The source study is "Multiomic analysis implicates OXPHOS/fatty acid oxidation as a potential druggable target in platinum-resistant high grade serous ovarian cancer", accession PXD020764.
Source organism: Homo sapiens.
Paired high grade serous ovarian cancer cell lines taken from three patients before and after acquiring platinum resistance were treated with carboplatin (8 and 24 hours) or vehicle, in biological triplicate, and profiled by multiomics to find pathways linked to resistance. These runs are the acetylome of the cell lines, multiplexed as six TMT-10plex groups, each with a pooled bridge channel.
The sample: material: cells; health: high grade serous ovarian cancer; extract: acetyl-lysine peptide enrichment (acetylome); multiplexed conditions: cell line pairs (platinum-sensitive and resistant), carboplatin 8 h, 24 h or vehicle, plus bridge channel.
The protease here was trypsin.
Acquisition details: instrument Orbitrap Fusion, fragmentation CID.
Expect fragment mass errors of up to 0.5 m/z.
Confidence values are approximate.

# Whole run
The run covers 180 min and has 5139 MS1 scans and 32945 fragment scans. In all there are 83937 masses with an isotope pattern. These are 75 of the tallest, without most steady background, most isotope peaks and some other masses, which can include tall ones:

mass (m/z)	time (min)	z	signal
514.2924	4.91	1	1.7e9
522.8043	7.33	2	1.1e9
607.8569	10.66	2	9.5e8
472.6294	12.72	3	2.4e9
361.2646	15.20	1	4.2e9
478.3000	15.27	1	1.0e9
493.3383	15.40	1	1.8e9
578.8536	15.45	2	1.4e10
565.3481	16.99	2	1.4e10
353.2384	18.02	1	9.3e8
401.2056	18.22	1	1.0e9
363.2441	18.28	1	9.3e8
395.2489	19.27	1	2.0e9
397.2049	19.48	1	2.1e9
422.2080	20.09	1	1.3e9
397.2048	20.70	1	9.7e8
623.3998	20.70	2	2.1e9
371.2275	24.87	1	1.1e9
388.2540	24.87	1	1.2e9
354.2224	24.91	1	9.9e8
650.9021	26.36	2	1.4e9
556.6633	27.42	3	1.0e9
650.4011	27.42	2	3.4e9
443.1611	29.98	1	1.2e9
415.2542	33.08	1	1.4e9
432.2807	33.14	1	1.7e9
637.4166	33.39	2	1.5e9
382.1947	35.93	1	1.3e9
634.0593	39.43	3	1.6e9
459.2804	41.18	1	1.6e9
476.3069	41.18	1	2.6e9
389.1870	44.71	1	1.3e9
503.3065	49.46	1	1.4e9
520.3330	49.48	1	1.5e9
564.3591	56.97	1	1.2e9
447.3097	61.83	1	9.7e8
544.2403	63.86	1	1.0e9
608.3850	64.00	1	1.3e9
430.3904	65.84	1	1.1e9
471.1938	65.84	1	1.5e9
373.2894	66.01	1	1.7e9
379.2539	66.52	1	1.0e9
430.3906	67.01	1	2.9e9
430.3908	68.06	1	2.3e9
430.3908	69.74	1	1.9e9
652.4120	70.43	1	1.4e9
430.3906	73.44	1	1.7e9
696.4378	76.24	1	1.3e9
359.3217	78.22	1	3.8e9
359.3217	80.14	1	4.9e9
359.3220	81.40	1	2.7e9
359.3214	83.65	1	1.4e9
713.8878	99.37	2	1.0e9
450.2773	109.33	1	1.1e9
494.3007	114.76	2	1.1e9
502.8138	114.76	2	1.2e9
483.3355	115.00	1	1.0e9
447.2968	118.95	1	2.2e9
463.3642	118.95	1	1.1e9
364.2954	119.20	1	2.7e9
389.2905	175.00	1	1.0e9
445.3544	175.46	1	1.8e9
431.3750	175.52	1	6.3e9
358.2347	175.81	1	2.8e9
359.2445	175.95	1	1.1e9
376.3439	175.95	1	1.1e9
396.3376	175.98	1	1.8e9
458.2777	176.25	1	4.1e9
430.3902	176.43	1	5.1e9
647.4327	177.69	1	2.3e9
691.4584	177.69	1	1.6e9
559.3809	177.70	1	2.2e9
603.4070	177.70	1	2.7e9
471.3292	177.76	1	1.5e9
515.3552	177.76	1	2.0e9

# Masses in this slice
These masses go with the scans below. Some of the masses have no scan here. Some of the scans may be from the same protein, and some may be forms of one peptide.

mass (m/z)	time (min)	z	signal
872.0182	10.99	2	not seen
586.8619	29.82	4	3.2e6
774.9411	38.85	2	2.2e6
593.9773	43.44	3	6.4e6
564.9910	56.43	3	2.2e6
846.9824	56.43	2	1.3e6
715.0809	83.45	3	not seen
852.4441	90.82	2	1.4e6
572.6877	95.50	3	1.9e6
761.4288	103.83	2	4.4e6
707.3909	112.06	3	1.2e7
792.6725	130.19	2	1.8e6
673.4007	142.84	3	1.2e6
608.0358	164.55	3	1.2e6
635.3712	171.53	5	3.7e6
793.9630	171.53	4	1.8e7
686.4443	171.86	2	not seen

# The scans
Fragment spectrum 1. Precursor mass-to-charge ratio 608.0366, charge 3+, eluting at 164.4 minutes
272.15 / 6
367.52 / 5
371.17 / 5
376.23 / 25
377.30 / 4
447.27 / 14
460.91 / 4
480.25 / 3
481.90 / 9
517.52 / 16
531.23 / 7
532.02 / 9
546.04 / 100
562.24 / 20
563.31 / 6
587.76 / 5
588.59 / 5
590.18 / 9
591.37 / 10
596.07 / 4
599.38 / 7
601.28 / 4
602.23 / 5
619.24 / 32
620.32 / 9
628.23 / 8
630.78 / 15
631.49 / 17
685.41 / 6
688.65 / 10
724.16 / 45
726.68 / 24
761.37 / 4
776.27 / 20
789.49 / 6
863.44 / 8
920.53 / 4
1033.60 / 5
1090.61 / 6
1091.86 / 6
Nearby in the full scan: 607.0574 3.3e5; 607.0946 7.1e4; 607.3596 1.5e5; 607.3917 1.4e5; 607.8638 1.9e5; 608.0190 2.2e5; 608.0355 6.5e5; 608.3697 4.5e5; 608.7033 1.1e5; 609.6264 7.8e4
Best hit: [+229.1629]-MLYLIGLGLGDAK[+229.1629] (99%)
From: Diphthine methyl ester synthase (DPH5, Q9H2P9)
Matched peaks:
272.15 / 6 "none"
367.52 / 5 "none"
371.17 / 5 "none"
376.23 / 25 "y1"
377.30 / 4 "y1 iso1"
447.27 / 14 "y2"
460.91 / 4 "b6²⁺"
480.25 / 3 "y8²⁺"
481.90 / 9 "none"
517.52 / 16 "b7²⁺"
531.23 / 7 "none"
532.02 / 9 "none"
546.04 / 100 "b8²⁺"
562.24 / 20 "y3"
563.31 / 6 "y3 iso1"
587.76 / 5 "none"
588.59 / 5 "none"
590.18 / 9 "none"
591.37 / 10 "none"
596.07 / 4 "none"
599.38 / 7 "none"
601.28 / 4 "y4-H2O"
602.23 / 5 "none"
619.24 / 32 "y4"
620.32 / 9 "y4 iso1"
628.23 / 8 "none"
630.78 / 15 "b10²⁺"
631.49 / 17 "none"
685.41 / 6 "none"
688.65 / 10 "b11²⁺"
724.16 / 45 "b12²⁺"
726.68 / 24 "none"
761.37 / 4 "none"
776.27 / 20 "none"
789.49 / 6 "y6"
863.44 / 8 "b5"
920.53 / 4 "b6"
1033.60 / 5 "b7"
1090.61 / 6 "b8"
1091.86 / 6 "none"

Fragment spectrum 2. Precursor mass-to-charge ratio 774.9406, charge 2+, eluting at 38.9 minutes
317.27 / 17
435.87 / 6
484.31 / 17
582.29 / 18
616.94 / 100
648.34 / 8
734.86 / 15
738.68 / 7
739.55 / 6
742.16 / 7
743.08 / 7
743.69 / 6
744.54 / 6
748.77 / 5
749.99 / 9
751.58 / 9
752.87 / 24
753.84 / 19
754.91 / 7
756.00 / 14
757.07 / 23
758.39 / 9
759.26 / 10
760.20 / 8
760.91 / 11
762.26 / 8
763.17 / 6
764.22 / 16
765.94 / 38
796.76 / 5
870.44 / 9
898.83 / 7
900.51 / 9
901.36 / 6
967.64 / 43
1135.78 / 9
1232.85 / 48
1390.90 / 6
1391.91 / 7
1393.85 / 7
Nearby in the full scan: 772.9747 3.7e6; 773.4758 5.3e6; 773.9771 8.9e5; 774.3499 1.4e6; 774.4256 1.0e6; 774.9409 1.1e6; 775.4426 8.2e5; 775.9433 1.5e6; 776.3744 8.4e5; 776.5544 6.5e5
Best hit: [+229.1629]-SPPAPPPYK[+42.0106]APR (90%)
From: Histone-lysine N-methyltransferase 2B (KMT2B, Q9UMN6)
Matched peaks:
317.27 / 17 "b1"
435.87 / 6 "y7²⁺"
484.31 / 17 "y8²⁺"
582.29 / 18 "b4"
616.94 / 100 "y11²⁺"
648.34 / 8 "none"
734.86 / 15 "none"
738.68 / 7 "none"
739.55 / 6 "none"
742.16 / 7 "none"
743.08 / 7 "none"
743.69 / 6 "none"
744.54 / 6 "none"
748.77 / 5 "none"
749.99 / 9 "none"
751.58 / 9 "none"
752.87 / 24 "none"
753.84 / 19 "none"
754.91 / 7 "none"
756.00 / 14 "none"
757.07 / 23 "none"
758.39 / 9 "b6-H2O"
759.26 / 10 "none"
760.20 / 8 "none"
760.91 / 11 "none"
762.26 / 8 "none"
763.17 / 6 "none"
764.22 / 16 "none"
765.94 / 38 "prec-H2O²⁺"
796.76 / 5 "none"
870.44 / 9 "y7"
898.83 / 7 "none"
900.51 / 9 "none"
901.36 / 6 "none"
967.64 / 43 "y8"
1135.78 / 9 "y10"
1232.85 / 48 "y11"
1390.90 / 6 "none"
1391.91 / 7 "none"
1393.85 / 7 "none"

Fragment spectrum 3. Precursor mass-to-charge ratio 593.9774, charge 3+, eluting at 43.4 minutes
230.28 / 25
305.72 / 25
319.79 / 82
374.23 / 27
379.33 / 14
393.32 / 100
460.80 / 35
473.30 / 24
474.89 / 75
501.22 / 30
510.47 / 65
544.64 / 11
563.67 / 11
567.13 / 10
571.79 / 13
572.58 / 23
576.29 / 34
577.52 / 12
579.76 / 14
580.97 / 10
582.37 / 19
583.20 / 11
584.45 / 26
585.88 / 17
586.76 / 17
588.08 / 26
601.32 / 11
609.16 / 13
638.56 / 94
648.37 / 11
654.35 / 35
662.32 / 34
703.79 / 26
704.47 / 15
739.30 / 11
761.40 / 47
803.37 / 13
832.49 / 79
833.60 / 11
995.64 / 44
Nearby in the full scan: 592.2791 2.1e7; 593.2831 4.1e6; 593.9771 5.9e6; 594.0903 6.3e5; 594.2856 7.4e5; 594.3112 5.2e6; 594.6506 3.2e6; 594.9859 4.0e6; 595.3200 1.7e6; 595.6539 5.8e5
Best hit: [+229.1629]-ITGHFYAC[+57.0215]QVAQR (99%)
From: Insulin-like growth factor 2 mRNA-binding protein 3 (IGF2BP3, O00425)
Matched peaks:
230.28 / 25 "none"
305.72 / 25 "none"
319.79 / 82 "b4²⁺"
374.23 / 27 "y3"
379.33 / 14 "none"
393.32 / 100 "b5²⁺"
460.80 / 35 "none"
473.30 / 24 "y4"
474.89 / 75 "b6²⁺"
501.22 / 30 "b3 or b7-H2O²⁺"
510.47 / 65 "b7²⁺"
544.64 / 11 "none"
563.67 / 11 "none"
567.13 / 10 "none"
571.79 / 13 "y9²⁺"
572.58 / 23 "none"
576.29 / 34 "none"
577.52 / 12 "none"
579.76 / 14 "none"
580.97 / 10 "none"
582.37 / 19 "none"
583.20 / 11 "none"
584.45 / 26 "none"
585.88 / 17 "none"
586.76 / 17 "none"
588.08 / 26 "prec-H2O³⁺"
601.32 / 11 "y5"
609.16 / 13 "none"
638.56 / 94 "none"
648.37 / 11 "none"
654.35 / 35 "b9²⁺"
662.32 / 34 "none"
703.79 / 26 "b10²⁺"
704.47 / 15 "none"
739.30 / 11 "b11²⁺"
761.40 / 47 "y6"
803.37 / 13 "b12²⁺"
832.49 / 79 "y7"
833.60 / 11 "y7 iso1"
995.64 / 44 "y8"

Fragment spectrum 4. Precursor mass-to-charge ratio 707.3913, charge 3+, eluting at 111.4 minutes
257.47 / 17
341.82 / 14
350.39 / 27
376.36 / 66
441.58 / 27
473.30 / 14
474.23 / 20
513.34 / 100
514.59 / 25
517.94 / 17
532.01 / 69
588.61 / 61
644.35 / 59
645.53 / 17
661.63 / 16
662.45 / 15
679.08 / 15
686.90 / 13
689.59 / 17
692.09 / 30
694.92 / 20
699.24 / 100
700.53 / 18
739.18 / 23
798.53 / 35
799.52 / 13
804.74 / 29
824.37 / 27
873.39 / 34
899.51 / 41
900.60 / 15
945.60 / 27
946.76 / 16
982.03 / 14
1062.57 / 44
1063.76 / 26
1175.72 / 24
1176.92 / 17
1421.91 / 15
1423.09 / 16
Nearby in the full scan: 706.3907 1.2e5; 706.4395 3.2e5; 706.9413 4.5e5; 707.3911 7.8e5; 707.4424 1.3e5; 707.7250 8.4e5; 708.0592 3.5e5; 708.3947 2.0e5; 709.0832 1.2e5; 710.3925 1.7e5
Best hit: [+229.1629]-EDGLPTGYLFVWHK[+229.1629] (99%)
From: Peptidyl-prolyl cis-trans isomerase FKBP10 (FKBP10, Q96AY3)
Matched peaks:
257.47 / 17 "none"
341.82 / 14 "none"
350.39 / 27 "y3²⁺"
376.36 / 66 "y1"
441.58 / 27 "none"
473.30 / 14 "y5²⁺"
474.23 / 20 "b2"
513.34 / 100 "y2"
514.59 / 25 "none"
517.94 / 17 "none"
532.01 / 69 "b8²⁺"
588.61 / 61 "b9²⁺"
644.35 / 59 "b4"
645.53 / 17 "b4 iso1"
661.63 / 16 "none"
662.45 / 15 "none"
679.08 / 15 "none"
686.90 / 13 "none"
689.59 / 17 "none"
692.09 / 30 "none"
694.92 / 20 "none"
699.24 / 100 "none"
700.53 / 18 "none"
739.18 / 23 "y10²⁺"
798.53 / 35 "y4"
799.52 / 13 "y4 iso1"
804.74 / 29 "b12²⁺"
824.37 / 27 "y12²⁺ or b6-H2O"
873.39 / 34 "b13²⁺"
899.51 / 41 "b7"
900.60 / 15 "b7 iso1"
945.60 / 27 "y5"
946.76 / 16 "y5 iso1"
982.03 / 14 "none"
1062.57 / 44 "b8"
1063.76 / 26 "b8 iso1"
1175.72 / 24 "b9"
1176.92 / 17 "none"
1421.91 / 15 "b11"
1423.09 / 16 "b11 iso1"

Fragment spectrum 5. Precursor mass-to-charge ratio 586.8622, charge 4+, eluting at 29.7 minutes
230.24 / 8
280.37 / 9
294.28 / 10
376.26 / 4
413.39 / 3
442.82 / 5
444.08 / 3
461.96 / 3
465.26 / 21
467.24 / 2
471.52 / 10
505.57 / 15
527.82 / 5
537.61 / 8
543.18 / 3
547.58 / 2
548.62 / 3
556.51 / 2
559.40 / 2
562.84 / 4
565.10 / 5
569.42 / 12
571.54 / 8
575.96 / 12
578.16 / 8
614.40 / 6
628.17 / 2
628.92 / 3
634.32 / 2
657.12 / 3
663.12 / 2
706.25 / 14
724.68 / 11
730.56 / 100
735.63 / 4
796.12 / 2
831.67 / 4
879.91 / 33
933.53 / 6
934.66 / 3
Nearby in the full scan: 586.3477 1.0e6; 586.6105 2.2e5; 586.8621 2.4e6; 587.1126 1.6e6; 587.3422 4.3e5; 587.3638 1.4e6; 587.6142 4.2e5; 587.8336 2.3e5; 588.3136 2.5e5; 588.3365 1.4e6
Best hit: [+229.1629]-K[+229.1629]PAEK[+42.0106]K[+229.1629]PTTEEK[+229.1629] (99%)
From: Large ribosomal subunit protein uL4 (RPL4, P36578)
Matched peaks:
230.24 / 8 "none"
280.37 / 9 "none"
294.28 / 10 "b1²⁺"
376.26 / 4 "y1"
413.39 / 3 "none"
442.82 / 5 "none"
444.08 / 3 "none"
461.96 / 3 "none"
465.26 / 21 "none"
467.24 / 2 "none"
471.52 / 10 "b6³⁺"
505.57 / 15 "y2"
527.82 / 5 "none"
537.61 / 8 "none"
543.18 / 3 "none"
547.58 / 2 "none"
548.62 / 3 "none"
556.51 / 2 "none"
559.40 / 2 "none"
562.84 / 4 "none"
565.10 / 5 "none"
569.42 / 12 "none"
571.54 / 8 "none"
575.96 / 12 "none"
578.16 / 8 "none"
614.40 / 6 "none"
628.17 / 2 "none"
628.92 / 3 "none"
634.32 / 2 "y3"
657.12 / 3 "none"
663.12 / 2 "none"
706.25 / 14 "none"
724.68 / 11 "none"
730.56 / 100 "y8²⁺"
735.63 / 4 "y4"
796.12 / 2 "none"
831.67 / 4 "none"
879.91 / 33 "y11²⁺"
933.53 / 6 "y6"
934.66 / 3 "y6 iso1"

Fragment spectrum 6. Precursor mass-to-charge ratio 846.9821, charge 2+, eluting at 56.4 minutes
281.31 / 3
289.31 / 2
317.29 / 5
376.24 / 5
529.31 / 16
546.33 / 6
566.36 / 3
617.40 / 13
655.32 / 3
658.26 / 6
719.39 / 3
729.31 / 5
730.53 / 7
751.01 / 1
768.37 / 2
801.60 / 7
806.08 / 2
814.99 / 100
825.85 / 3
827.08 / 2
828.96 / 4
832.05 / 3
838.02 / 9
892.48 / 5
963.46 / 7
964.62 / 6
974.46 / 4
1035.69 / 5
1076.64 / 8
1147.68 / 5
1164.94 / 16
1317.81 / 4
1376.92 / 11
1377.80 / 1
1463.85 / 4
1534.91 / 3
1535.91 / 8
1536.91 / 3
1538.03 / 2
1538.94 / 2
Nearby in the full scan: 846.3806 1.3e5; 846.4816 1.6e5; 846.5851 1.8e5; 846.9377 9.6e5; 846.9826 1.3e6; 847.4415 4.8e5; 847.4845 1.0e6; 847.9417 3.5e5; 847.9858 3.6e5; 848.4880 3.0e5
Best hit: [+229.1629]-SPDEAYAIAK[+42.0106]K[+229.1629] (99%)
From: Succinate--CoA ligase [ADP-forming] subunit beta, mitochondrial (SUCLA2, Q9P2R7)
Matched peaks:
281.31 / 3 "none"
289.31 / 2 "a1"
317.29 / 5 "b1"
376.24 / 5 "y1"
529.31 / 16 "b3"
546.33 / 6 "y2"
566.36 / 3 "none"
617.40 / 13 "y3"
655.32 / 3 "none"
658.26 / 6 "b4"
719.39 / 3 "none"
729.31 / 5 "b5"
730.53 / 7 "y4"
751.01 / 1 "none"
768.37 / 2 "none"
801.60 / 7 "y5"
806.08 / 2 "none"
814.99 / 100 "none"
825.85 / 3 "none"
827.08 / 2 "none"
828.96 / 4 "none"
832.05 / 3 "none"
838.02 / 9 "prec-H2O²⁺"
892.48 / 5 "b6"
963.46 / 7 "b7"
964.62 / 6 "none"
974.46 / 4 "none"
1035.69 / 5 "y7"
1076.64 / 8 "b8"
1147.68 / 5 "none"
1164.94 / 16 "y8"
1317.81 / 4 "b10"
1376.92 / 11 "y10"
1377.80 / 1 "y10 iso1"
1463.85 / 4 "none"
1534.91 / 3 "none"
1535.91 / 8 "none"
1536.91 / 3 "none"
1538.03 / 2 "none"
1538.94 / 2 "none"

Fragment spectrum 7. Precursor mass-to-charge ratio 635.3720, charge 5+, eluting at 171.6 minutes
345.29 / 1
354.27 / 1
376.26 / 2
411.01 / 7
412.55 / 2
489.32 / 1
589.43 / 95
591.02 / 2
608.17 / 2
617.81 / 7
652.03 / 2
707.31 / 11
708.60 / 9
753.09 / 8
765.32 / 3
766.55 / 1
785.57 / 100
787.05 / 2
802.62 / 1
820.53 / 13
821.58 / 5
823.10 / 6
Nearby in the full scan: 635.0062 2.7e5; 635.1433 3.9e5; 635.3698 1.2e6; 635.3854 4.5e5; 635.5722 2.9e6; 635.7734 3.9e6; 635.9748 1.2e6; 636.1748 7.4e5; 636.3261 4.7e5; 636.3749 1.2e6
Best hit: [+229.1629]-GYGTVIPPQASLVFHVLLIDVHNPK[+229.1629] (90%)
From: Peptidyl-prolyl cis-trans isomerase FKBP10 (FKBP10, Q96AY3)
Matched peaks:
345.29 / 1 "none"
354.27 / 1 "none"
376.26 / 2 "none"
411.01 / 7 "none"
412.55 / 2 "none"
489.32 / 1 "none"
589.43 / 95 "none"
591.02 / 2 "none"
608.17 / 2 "none"
617.81 / 7 "none"
652.03 / 2 "none"
707.31 / 11 "b5 or b12²⁺"
708.60 / 9 "none"
753.09 / 8 "y18³⁺"
765.32 / 3 "none"
766.55 / 1 "none"
785.57 / 100 "y19³⁺"
787.05 / 2 "none"
802.62 / 1 "none"
820.53 / 13 "b6"
821.58 / 5 "none"
823.10 / 6 "none"

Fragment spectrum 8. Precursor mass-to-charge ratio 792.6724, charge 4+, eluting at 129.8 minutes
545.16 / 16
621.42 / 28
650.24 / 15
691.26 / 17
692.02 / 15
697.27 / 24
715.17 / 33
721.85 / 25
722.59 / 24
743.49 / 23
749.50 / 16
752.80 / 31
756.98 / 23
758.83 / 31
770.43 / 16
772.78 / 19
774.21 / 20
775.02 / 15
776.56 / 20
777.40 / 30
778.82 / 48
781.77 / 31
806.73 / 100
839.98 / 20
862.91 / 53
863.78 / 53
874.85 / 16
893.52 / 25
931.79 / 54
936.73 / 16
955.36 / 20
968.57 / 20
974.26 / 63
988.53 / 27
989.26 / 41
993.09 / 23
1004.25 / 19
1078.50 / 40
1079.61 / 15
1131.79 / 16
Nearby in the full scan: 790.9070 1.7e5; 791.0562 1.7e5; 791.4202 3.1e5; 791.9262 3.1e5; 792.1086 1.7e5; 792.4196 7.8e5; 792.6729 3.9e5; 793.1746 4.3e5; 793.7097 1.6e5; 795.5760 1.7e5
Best hit: unknown

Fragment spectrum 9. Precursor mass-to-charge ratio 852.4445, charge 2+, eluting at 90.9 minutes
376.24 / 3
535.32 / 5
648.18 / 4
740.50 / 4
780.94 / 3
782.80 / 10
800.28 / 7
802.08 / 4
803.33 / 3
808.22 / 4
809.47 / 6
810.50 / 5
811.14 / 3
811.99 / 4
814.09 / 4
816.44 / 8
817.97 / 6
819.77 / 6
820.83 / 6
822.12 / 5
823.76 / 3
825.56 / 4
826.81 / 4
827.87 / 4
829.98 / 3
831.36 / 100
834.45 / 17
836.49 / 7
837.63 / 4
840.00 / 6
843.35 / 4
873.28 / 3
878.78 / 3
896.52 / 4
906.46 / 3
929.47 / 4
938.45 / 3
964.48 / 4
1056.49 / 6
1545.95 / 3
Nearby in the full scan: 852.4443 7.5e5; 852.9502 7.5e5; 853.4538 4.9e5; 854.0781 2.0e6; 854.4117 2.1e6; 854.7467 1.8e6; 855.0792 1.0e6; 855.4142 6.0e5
Best hit: [+229.1629]-SAFLC[+57.0215]GVMK[+42.0106]TYR (90%)
From: Heterogeneous nuclear ribonucleoprotein Q (SYNCRIP, O60506) (or a close relative)
Matched peaks:
376.24 / 3 "none"
535.32 / 5 "b3"
648.18 / 4 "none"
740.50 / 4 "y5"
780.94 / 3 "none"
782.80 / 10 "none"
800.28 / 7 "none"
802.08 / 4 "none"
803.33 / 3 "none"
808.22 / 4 "b5"
809.47 / 6 "none"
810.50 / 5 "none"
811.14 / 3 "none"
811.99 / 4 "none"
814.09 / 4 "none"
816.44 / 8 "none"
817.97 / 6 "none"
819.77 / 6 "none"
820.83 / 6 "none"
822.12 / 5 "none"
823.76 / 3 "none"
825.56 / 4 "none"
826.81 / 4 "none"
827.87 / 4 "none"
829.98 / 3 "none"
831.36 / 100 "none"
834.45 / 17 "none"
836.49 / 7 "none"
837.63 / 4 "none"
840.00 / 6 "none"
843.35 / 4 "prec-H2O²⁺"
873.28 / 3 "none"
878.78 / 3 "none"
896.52 / 4 "y7"
906.46 / 3 "none"
929.47 / 4 "none"
938.45 / 3 "none"
964.48 / 4 "b7"
1056.49 / 6 "y8"
1545.95 / 3 "none"

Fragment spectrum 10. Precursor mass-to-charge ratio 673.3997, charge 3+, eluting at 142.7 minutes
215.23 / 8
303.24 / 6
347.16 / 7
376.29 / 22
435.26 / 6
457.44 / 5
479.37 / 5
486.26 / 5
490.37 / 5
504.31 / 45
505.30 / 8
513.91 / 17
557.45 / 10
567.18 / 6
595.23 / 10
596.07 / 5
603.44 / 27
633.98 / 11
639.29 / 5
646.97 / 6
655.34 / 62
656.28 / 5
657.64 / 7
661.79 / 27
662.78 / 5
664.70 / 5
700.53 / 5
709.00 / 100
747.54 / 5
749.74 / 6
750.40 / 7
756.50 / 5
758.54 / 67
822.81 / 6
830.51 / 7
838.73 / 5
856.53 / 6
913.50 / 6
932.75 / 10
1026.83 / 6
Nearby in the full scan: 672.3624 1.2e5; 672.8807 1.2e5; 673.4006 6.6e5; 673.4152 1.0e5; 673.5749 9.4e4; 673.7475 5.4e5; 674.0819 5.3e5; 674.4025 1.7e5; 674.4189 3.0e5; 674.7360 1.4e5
Best hit: unknown

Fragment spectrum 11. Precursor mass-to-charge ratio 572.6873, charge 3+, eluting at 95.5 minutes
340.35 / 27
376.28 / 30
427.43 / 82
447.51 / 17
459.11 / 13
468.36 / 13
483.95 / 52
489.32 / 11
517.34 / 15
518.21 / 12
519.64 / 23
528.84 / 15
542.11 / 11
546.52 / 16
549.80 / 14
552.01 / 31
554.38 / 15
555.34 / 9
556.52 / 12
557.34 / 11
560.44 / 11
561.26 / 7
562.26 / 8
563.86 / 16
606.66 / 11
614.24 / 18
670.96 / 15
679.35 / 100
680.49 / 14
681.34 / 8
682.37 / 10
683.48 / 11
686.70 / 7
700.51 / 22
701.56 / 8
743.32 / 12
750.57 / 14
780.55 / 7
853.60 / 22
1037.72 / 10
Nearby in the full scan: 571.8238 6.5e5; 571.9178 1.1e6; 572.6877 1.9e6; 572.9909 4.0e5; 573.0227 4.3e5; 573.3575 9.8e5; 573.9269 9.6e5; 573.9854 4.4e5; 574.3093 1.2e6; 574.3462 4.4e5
Best hit: [+229.1629]-LNILK[+42.0106]LAPGGHVGR (90%)
From: Large ribosomal subunit protein uL4 (RPL4, P36578)
Matched peaks:
340.35 / 27 "y7²⁺"
376.28 / 30 "none"
427.43 / 82 "b5²⁺"
447.51 / 17 "none"
459.11 / 13 "none"
468.36 / 13 "y4"
483.95 / 52 "b6²⁺"
489.32 / 11 "none"
517.34 / 15 "y10²⁺"
518.21 / 12 "none"
519.64 / 23 "b7²⁺"
528.84 / 15 "none"
542.11 / 11 "none"
546.52 / 16 "none"
549.80 / 14 "none"
552.01 / 31 "none"
554.38 / 15 "none"
555.34 / 9 "none"
556.52 / 12 "none"
557.34 / 11 "none"
560.44 / 11 "none"
561.26 / 7 "none"
562.26 / 8 "none"
563.86 / 16 "none"
606.66 / 11 "none"
614.24 / 18 "none"
670.96 / 15 "none"
679.35 / 100 "y7"
680.49 / 14 "y7 iso1"
681.34 / 8 "none"
682.37 / 10 "none"
683.48 / 11 "b4"
686.70 / 7 "none"
700.51 / 22 "none"
701.56 / 8 "none"
743.32 / 12 "b12²⁺"
750.57 / 14 "y8"
780.55 / 7 "none"
853.60 / 22 "b5"
1037.72 / 10 "b7"

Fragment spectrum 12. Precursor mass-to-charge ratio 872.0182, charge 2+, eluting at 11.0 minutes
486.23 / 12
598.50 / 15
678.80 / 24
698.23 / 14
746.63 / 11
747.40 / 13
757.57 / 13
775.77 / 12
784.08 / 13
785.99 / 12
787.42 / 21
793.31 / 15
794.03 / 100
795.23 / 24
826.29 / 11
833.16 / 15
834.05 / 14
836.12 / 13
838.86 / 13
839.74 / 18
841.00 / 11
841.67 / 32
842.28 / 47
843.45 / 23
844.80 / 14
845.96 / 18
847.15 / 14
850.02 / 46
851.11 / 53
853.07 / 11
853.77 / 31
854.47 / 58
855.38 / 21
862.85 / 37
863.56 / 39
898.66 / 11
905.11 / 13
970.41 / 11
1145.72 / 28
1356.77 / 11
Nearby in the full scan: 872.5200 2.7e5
Best hit: [+229.1629]-K[+229.1629]AEATGEK[+42.0106]RPR (90%)
From: High mobility group protein HMGI-C (HMGA2, P52926)
Matched peaks:
486.23 / 12 "none"
598.50 / 15 "y4"
678.80 / 24 "none"
698.23 / 14 "none"
746.63 / 11 "none"
747.40 / 13 "none"
757.57 / 13 "none"
775.77 / 12 "none"
784.08 / 13 "none"
785.99 / 12 "none"
787.42 / 21 "b3"
793.31 / 15 "none"
794.03 / 100 "none"
795.23 / 24 "none"
826.29 / 11 "none"
833.16 / 15 "none"
834.05 / 14 "none"
836.12 / 13 "none"
838.86 / 13 "none"
839.74 / 18 "none"
841.00 / 11 "none"
841.67 / 32 "none"
842.28 / 47 "none"
843.45 / 23 "none"
844.80 / 14 "none"
845.96 / 18 "none"
847.15 / 14 "none"
850.02 / 46 "none"
851.11 / 53 "none"
853.07 / 11 "none"
853.77 / 31 "none"
854.47 / 58 "none"
855.38 / 21 "none"
862.85 / 37 "prec-H2O²⁺"
863.56 / 39 "none"
898.66 / 11 "none"
905.11 / 13 "none"
970.41 / 11 "none"
1145.72 / 28 "b7"
1356.77 / 11 "none"

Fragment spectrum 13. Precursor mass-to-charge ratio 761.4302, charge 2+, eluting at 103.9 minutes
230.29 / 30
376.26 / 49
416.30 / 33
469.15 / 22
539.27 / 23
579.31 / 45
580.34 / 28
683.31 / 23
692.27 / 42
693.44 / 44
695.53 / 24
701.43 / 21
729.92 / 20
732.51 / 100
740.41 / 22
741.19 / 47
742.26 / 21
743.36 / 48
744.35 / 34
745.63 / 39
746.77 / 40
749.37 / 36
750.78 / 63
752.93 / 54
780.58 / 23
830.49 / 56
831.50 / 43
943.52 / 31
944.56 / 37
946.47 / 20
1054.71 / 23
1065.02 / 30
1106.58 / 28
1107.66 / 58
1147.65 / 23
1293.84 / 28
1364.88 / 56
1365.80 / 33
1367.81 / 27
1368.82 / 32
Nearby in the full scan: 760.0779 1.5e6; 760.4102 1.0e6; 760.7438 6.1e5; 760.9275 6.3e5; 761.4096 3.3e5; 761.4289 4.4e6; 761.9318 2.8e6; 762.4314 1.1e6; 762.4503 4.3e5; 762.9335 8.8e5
Best hit: [+229.1629]-WYLSGFYK[+229.1629] (99%)
From: Oxysterol-binding protein-related protein 8 (OSBPL8, Q9BZF1) (or a close relative)
Matched peaks:
230.29 / 30 "none"
376.26 / 49 "y1"
416.30 / 33 "b1"
469.15 / 22 "none"
539.27 / 23 "y2"
579.31 / 45 "b2"
580.34 / 28 "none"
683.31 / 23 "none"
692.27 / 42 "b3"
693.44 / 44 "none"
695.53 / 24 "none"
701.43 / 21 "none"
729.92 / 20 "none"
732.51 / 100 "none"
740.41 / 22 "none"
741.19 / 47 "none"
742.26 / 21 "none"
743.36 / 48 "y4"
744.35 / 34 "none"
745.63 / 39 "none"
746.77 / 40 "none"
749.37 / 36 "none"
750.78 / 63 "none"
752.93 / 54 "none"
780.58 / 23 "none"
830.49 / 56 "y5"
831.50 / 43 "none"
943.52 / 31 "y6"
944.56 / 37 "none"
946.47 / 20 "none"
1054.71 / 23 "none"
1065.02 / 30 "none"
1106.58 / 28 "y7"
1107.66 / 58 "none"
1147.65 / 23 "none"
1293.84 / 28 "none"
1364.88 / 56 "none"
1365.80 / 33 "none"
1367.81 / 27 "none"
1368.82 / 32 "none"

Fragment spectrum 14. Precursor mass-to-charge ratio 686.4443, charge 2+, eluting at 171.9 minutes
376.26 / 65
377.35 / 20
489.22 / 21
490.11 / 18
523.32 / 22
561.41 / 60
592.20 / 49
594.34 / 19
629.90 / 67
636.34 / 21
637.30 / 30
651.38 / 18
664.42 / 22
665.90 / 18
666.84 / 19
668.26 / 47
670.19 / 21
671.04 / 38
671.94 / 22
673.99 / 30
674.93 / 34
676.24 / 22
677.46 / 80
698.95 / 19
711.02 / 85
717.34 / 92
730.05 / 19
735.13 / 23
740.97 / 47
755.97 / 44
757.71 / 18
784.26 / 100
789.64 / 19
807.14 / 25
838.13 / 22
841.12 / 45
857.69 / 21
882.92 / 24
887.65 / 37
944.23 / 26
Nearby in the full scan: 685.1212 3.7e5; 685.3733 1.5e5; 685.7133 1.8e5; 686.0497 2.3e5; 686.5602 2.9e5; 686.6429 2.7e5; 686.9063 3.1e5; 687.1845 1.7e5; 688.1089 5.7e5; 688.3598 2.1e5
Best hit: [+229.1629]-FLFFVLK[+229.1629] (95%)
From: Protein HID1 (HID1, Q8IV36)
Matched peaks:
376.26 / 65 "y1"
377.35 / 20 "none"
489.22 / 21 "y2"
490.11 / 18 "none"
523.32 / 22 "none"
561.41 / 60 "none"
592.20 / 49 "none"
594.34 / 19 "none"
629.90 / 67 "none"
636.34 / 21 "none"
637.30 / 30 "b3"
651.38 / 18 "none"
664.42 / 22 "none"
665.90 / 18 "none"
666.84 / 19 "none"
668.26 / 47 "none"
670.19 / 21 "none"
671.04 / 38 "none"
671.94 / 22 "none"
673.99 / 30 "none"
674.93 / 34 "none"
676.24 / 22 "none"
677.46 / 80 "prec-H2O²⁺"
698.95 / 19 "none"
711.02 / 85 "none"
717.34 / 92 "none"
730.05 / 19 "none"
735.13 / 23 "none"
740.97 / 47 "none"
755.97 / 44 "none"
757.71 / 18 "none"
784.26 / 100 "b4"
789.64 / 19 "none"
807.14 / 25 "none"
838.13 / 22 "none"
841.12 / 45 "none"
857.69 / 21 "none"
882.92 / 24 "none"
887.65 / 37 "none"
944.23 / 26 "none"

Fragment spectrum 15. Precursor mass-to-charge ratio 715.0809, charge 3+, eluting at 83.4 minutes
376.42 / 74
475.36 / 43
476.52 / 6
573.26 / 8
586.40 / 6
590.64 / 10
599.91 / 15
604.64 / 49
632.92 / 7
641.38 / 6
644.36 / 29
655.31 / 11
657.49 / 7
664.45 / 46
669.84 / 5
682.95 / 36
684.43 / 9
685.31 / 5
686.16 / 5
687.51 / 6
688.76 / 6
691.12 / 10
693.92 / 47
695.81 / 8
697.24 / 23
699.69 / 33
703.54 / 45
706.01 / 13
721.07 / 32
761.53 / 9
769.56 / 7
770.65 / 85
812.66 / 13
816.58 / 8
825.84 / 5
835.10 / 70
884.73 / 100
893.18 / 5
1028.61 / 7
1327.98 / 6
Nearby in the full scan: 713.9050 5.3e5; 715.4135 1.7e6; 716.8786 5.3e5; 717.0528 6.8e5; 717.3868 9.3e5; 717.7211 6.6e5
Best hit: [+229.1629]-ITEAPASEK[+42.0106]EIVEVK[+229.1629] (99%)
From: High mobility group nucleosome-binding domain-containing protein 5 (HMGN5, P82970)
Matched peaks:
376.42 / 74 "y1"
475.36 / 43 "y2"
476.52 / 6 "y2 iso1"
573.26 / 8 "b3"
586.40 / 6 "y3-H2O"
590.64 / 10 "none"
599.91 / 15 "b9²⁺"
604.64 / 49 "y3"
632.92 / 7 "none"
641.38 / 6 "none"
644.36 / 29 "b4"
655.31 / 11 "b10-H2O²⁺"
657.49 / 7 "y9-H2O²⁺"
664.45 / 46 "b10²⁺"
669.84 / 5 "none"
682.95 / 36 "none"
684.43 / 9 "none"
685.31 / 5 "none"
686.16 / 5 "none"
687.51 / 6 "none"
688.76 / 6 "none"
691.12 / 10 "none"
693.92 / 47 "none"
695.81 / 8 "none"
697.24 / 23 "none"
699.69 / 33 "none"
703.54 / 45 "y4"
706.01 / 13 "none"
721.07 / 32 "b11²⁺"
761.53 / 9 "b12-H2O²⁺"
769.56 / 7 "none"
770.65 / 85 "b12²⁺"
812.66 / 13 "b6"
816.58 / 8 "y5"
825.84 / 5 "none"
835.10 / 70 "b13²⁺"
884.73 / 100 "b14²⁺"
893.18 / 5 "none"
1028.61 / 7 "b8"
1327.98 / 6 "b10"

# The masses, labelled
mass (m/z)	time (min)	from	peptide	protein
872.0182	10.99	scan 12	[+229.1629]-K[+229.1629]AEATGEK[+42.0106]RPR	HMGA2
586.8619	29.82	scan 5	[+229.1629]-K[+229.1629]PAEK[+42.0106]K[+229.1629]PTTEEK[+229.1629]	RPL4
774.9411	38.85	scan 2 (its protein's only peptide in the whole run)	[+229.1629]-SPPAPPPYK[+42.0106]APR	KMT2B (rests on one peptide)
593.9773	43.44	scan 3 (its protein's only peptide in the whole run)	[+229.1629]-ITGHFYAC[+57.0215]QVAQR	IGF2BP3 (rests on one peptide)
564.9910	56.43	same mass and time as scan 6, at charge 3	[+229.1629]-SPDEAYAIAK[+42.0106]K[+229.1629]	SUCLA2
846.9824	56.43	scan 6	[+229.1629]-SPDEAYAIAK[+42.0106]K[+229.1629]	SUCLA2
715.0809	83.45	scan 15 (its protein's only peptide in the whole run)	[+229.1629]-ITEAPASEK[+42.0106]EIVEVK[+229.1629]	HMGN5 (rests on one peptide)
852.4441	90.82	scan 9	[+229.1629]-SAFLC[+57.0215]GVMK[+42.0106]TYR	SYNCRIP (or a close relative)
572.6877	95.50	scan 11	[+229.1629]-LNILK[+42.0106]LAPGGHVGR	RPL4
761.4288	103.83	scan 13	[+229.1629]-WYLSGFYK[+229.1629]	OSBPL8 (or a close relative)
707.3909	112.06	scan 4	[+229.1629]-EDGLPTGYLFVWHK[+229.1629]	FKBP10
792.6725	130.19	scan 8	unlabelled	-
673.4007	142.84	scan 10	unlabelled	-
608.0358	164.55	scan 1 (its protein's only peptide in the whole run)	[+229.1629]-MLYLIGLGLGDAK[+229.1629]	DPH5 (rests on one peptide)
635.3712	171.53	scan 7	[+229.1629]-GYGTVIPPQASLVFHVLLIDVHNPK[+229.1629]	FKBP10
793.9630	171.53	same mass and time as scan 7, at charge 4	[+229.1629]-GYGTVIPPQASLVFHVLLIDVHNPK[+229.1629]	FKBP10
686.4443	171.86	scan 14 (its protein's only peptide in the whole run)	[+229.1629]-FLFFVLK[+229.1629]	HID1 (rests on one peptide)

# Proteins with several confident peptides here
- Scans 4 and 7: 2 peptides of Peptidyl-prolyl cis-trans isomerase FKBP10 (FKBP10, Q96AY3). These scans cover residues 241-265 and 486-499 of its 582 residues.
- Scans 5 and 11: 2 peptides of Large ribosomal subunit protein uL4 (RPL4, P36578). These scans cover residues 235-248 and 412-423 of its 427 residues.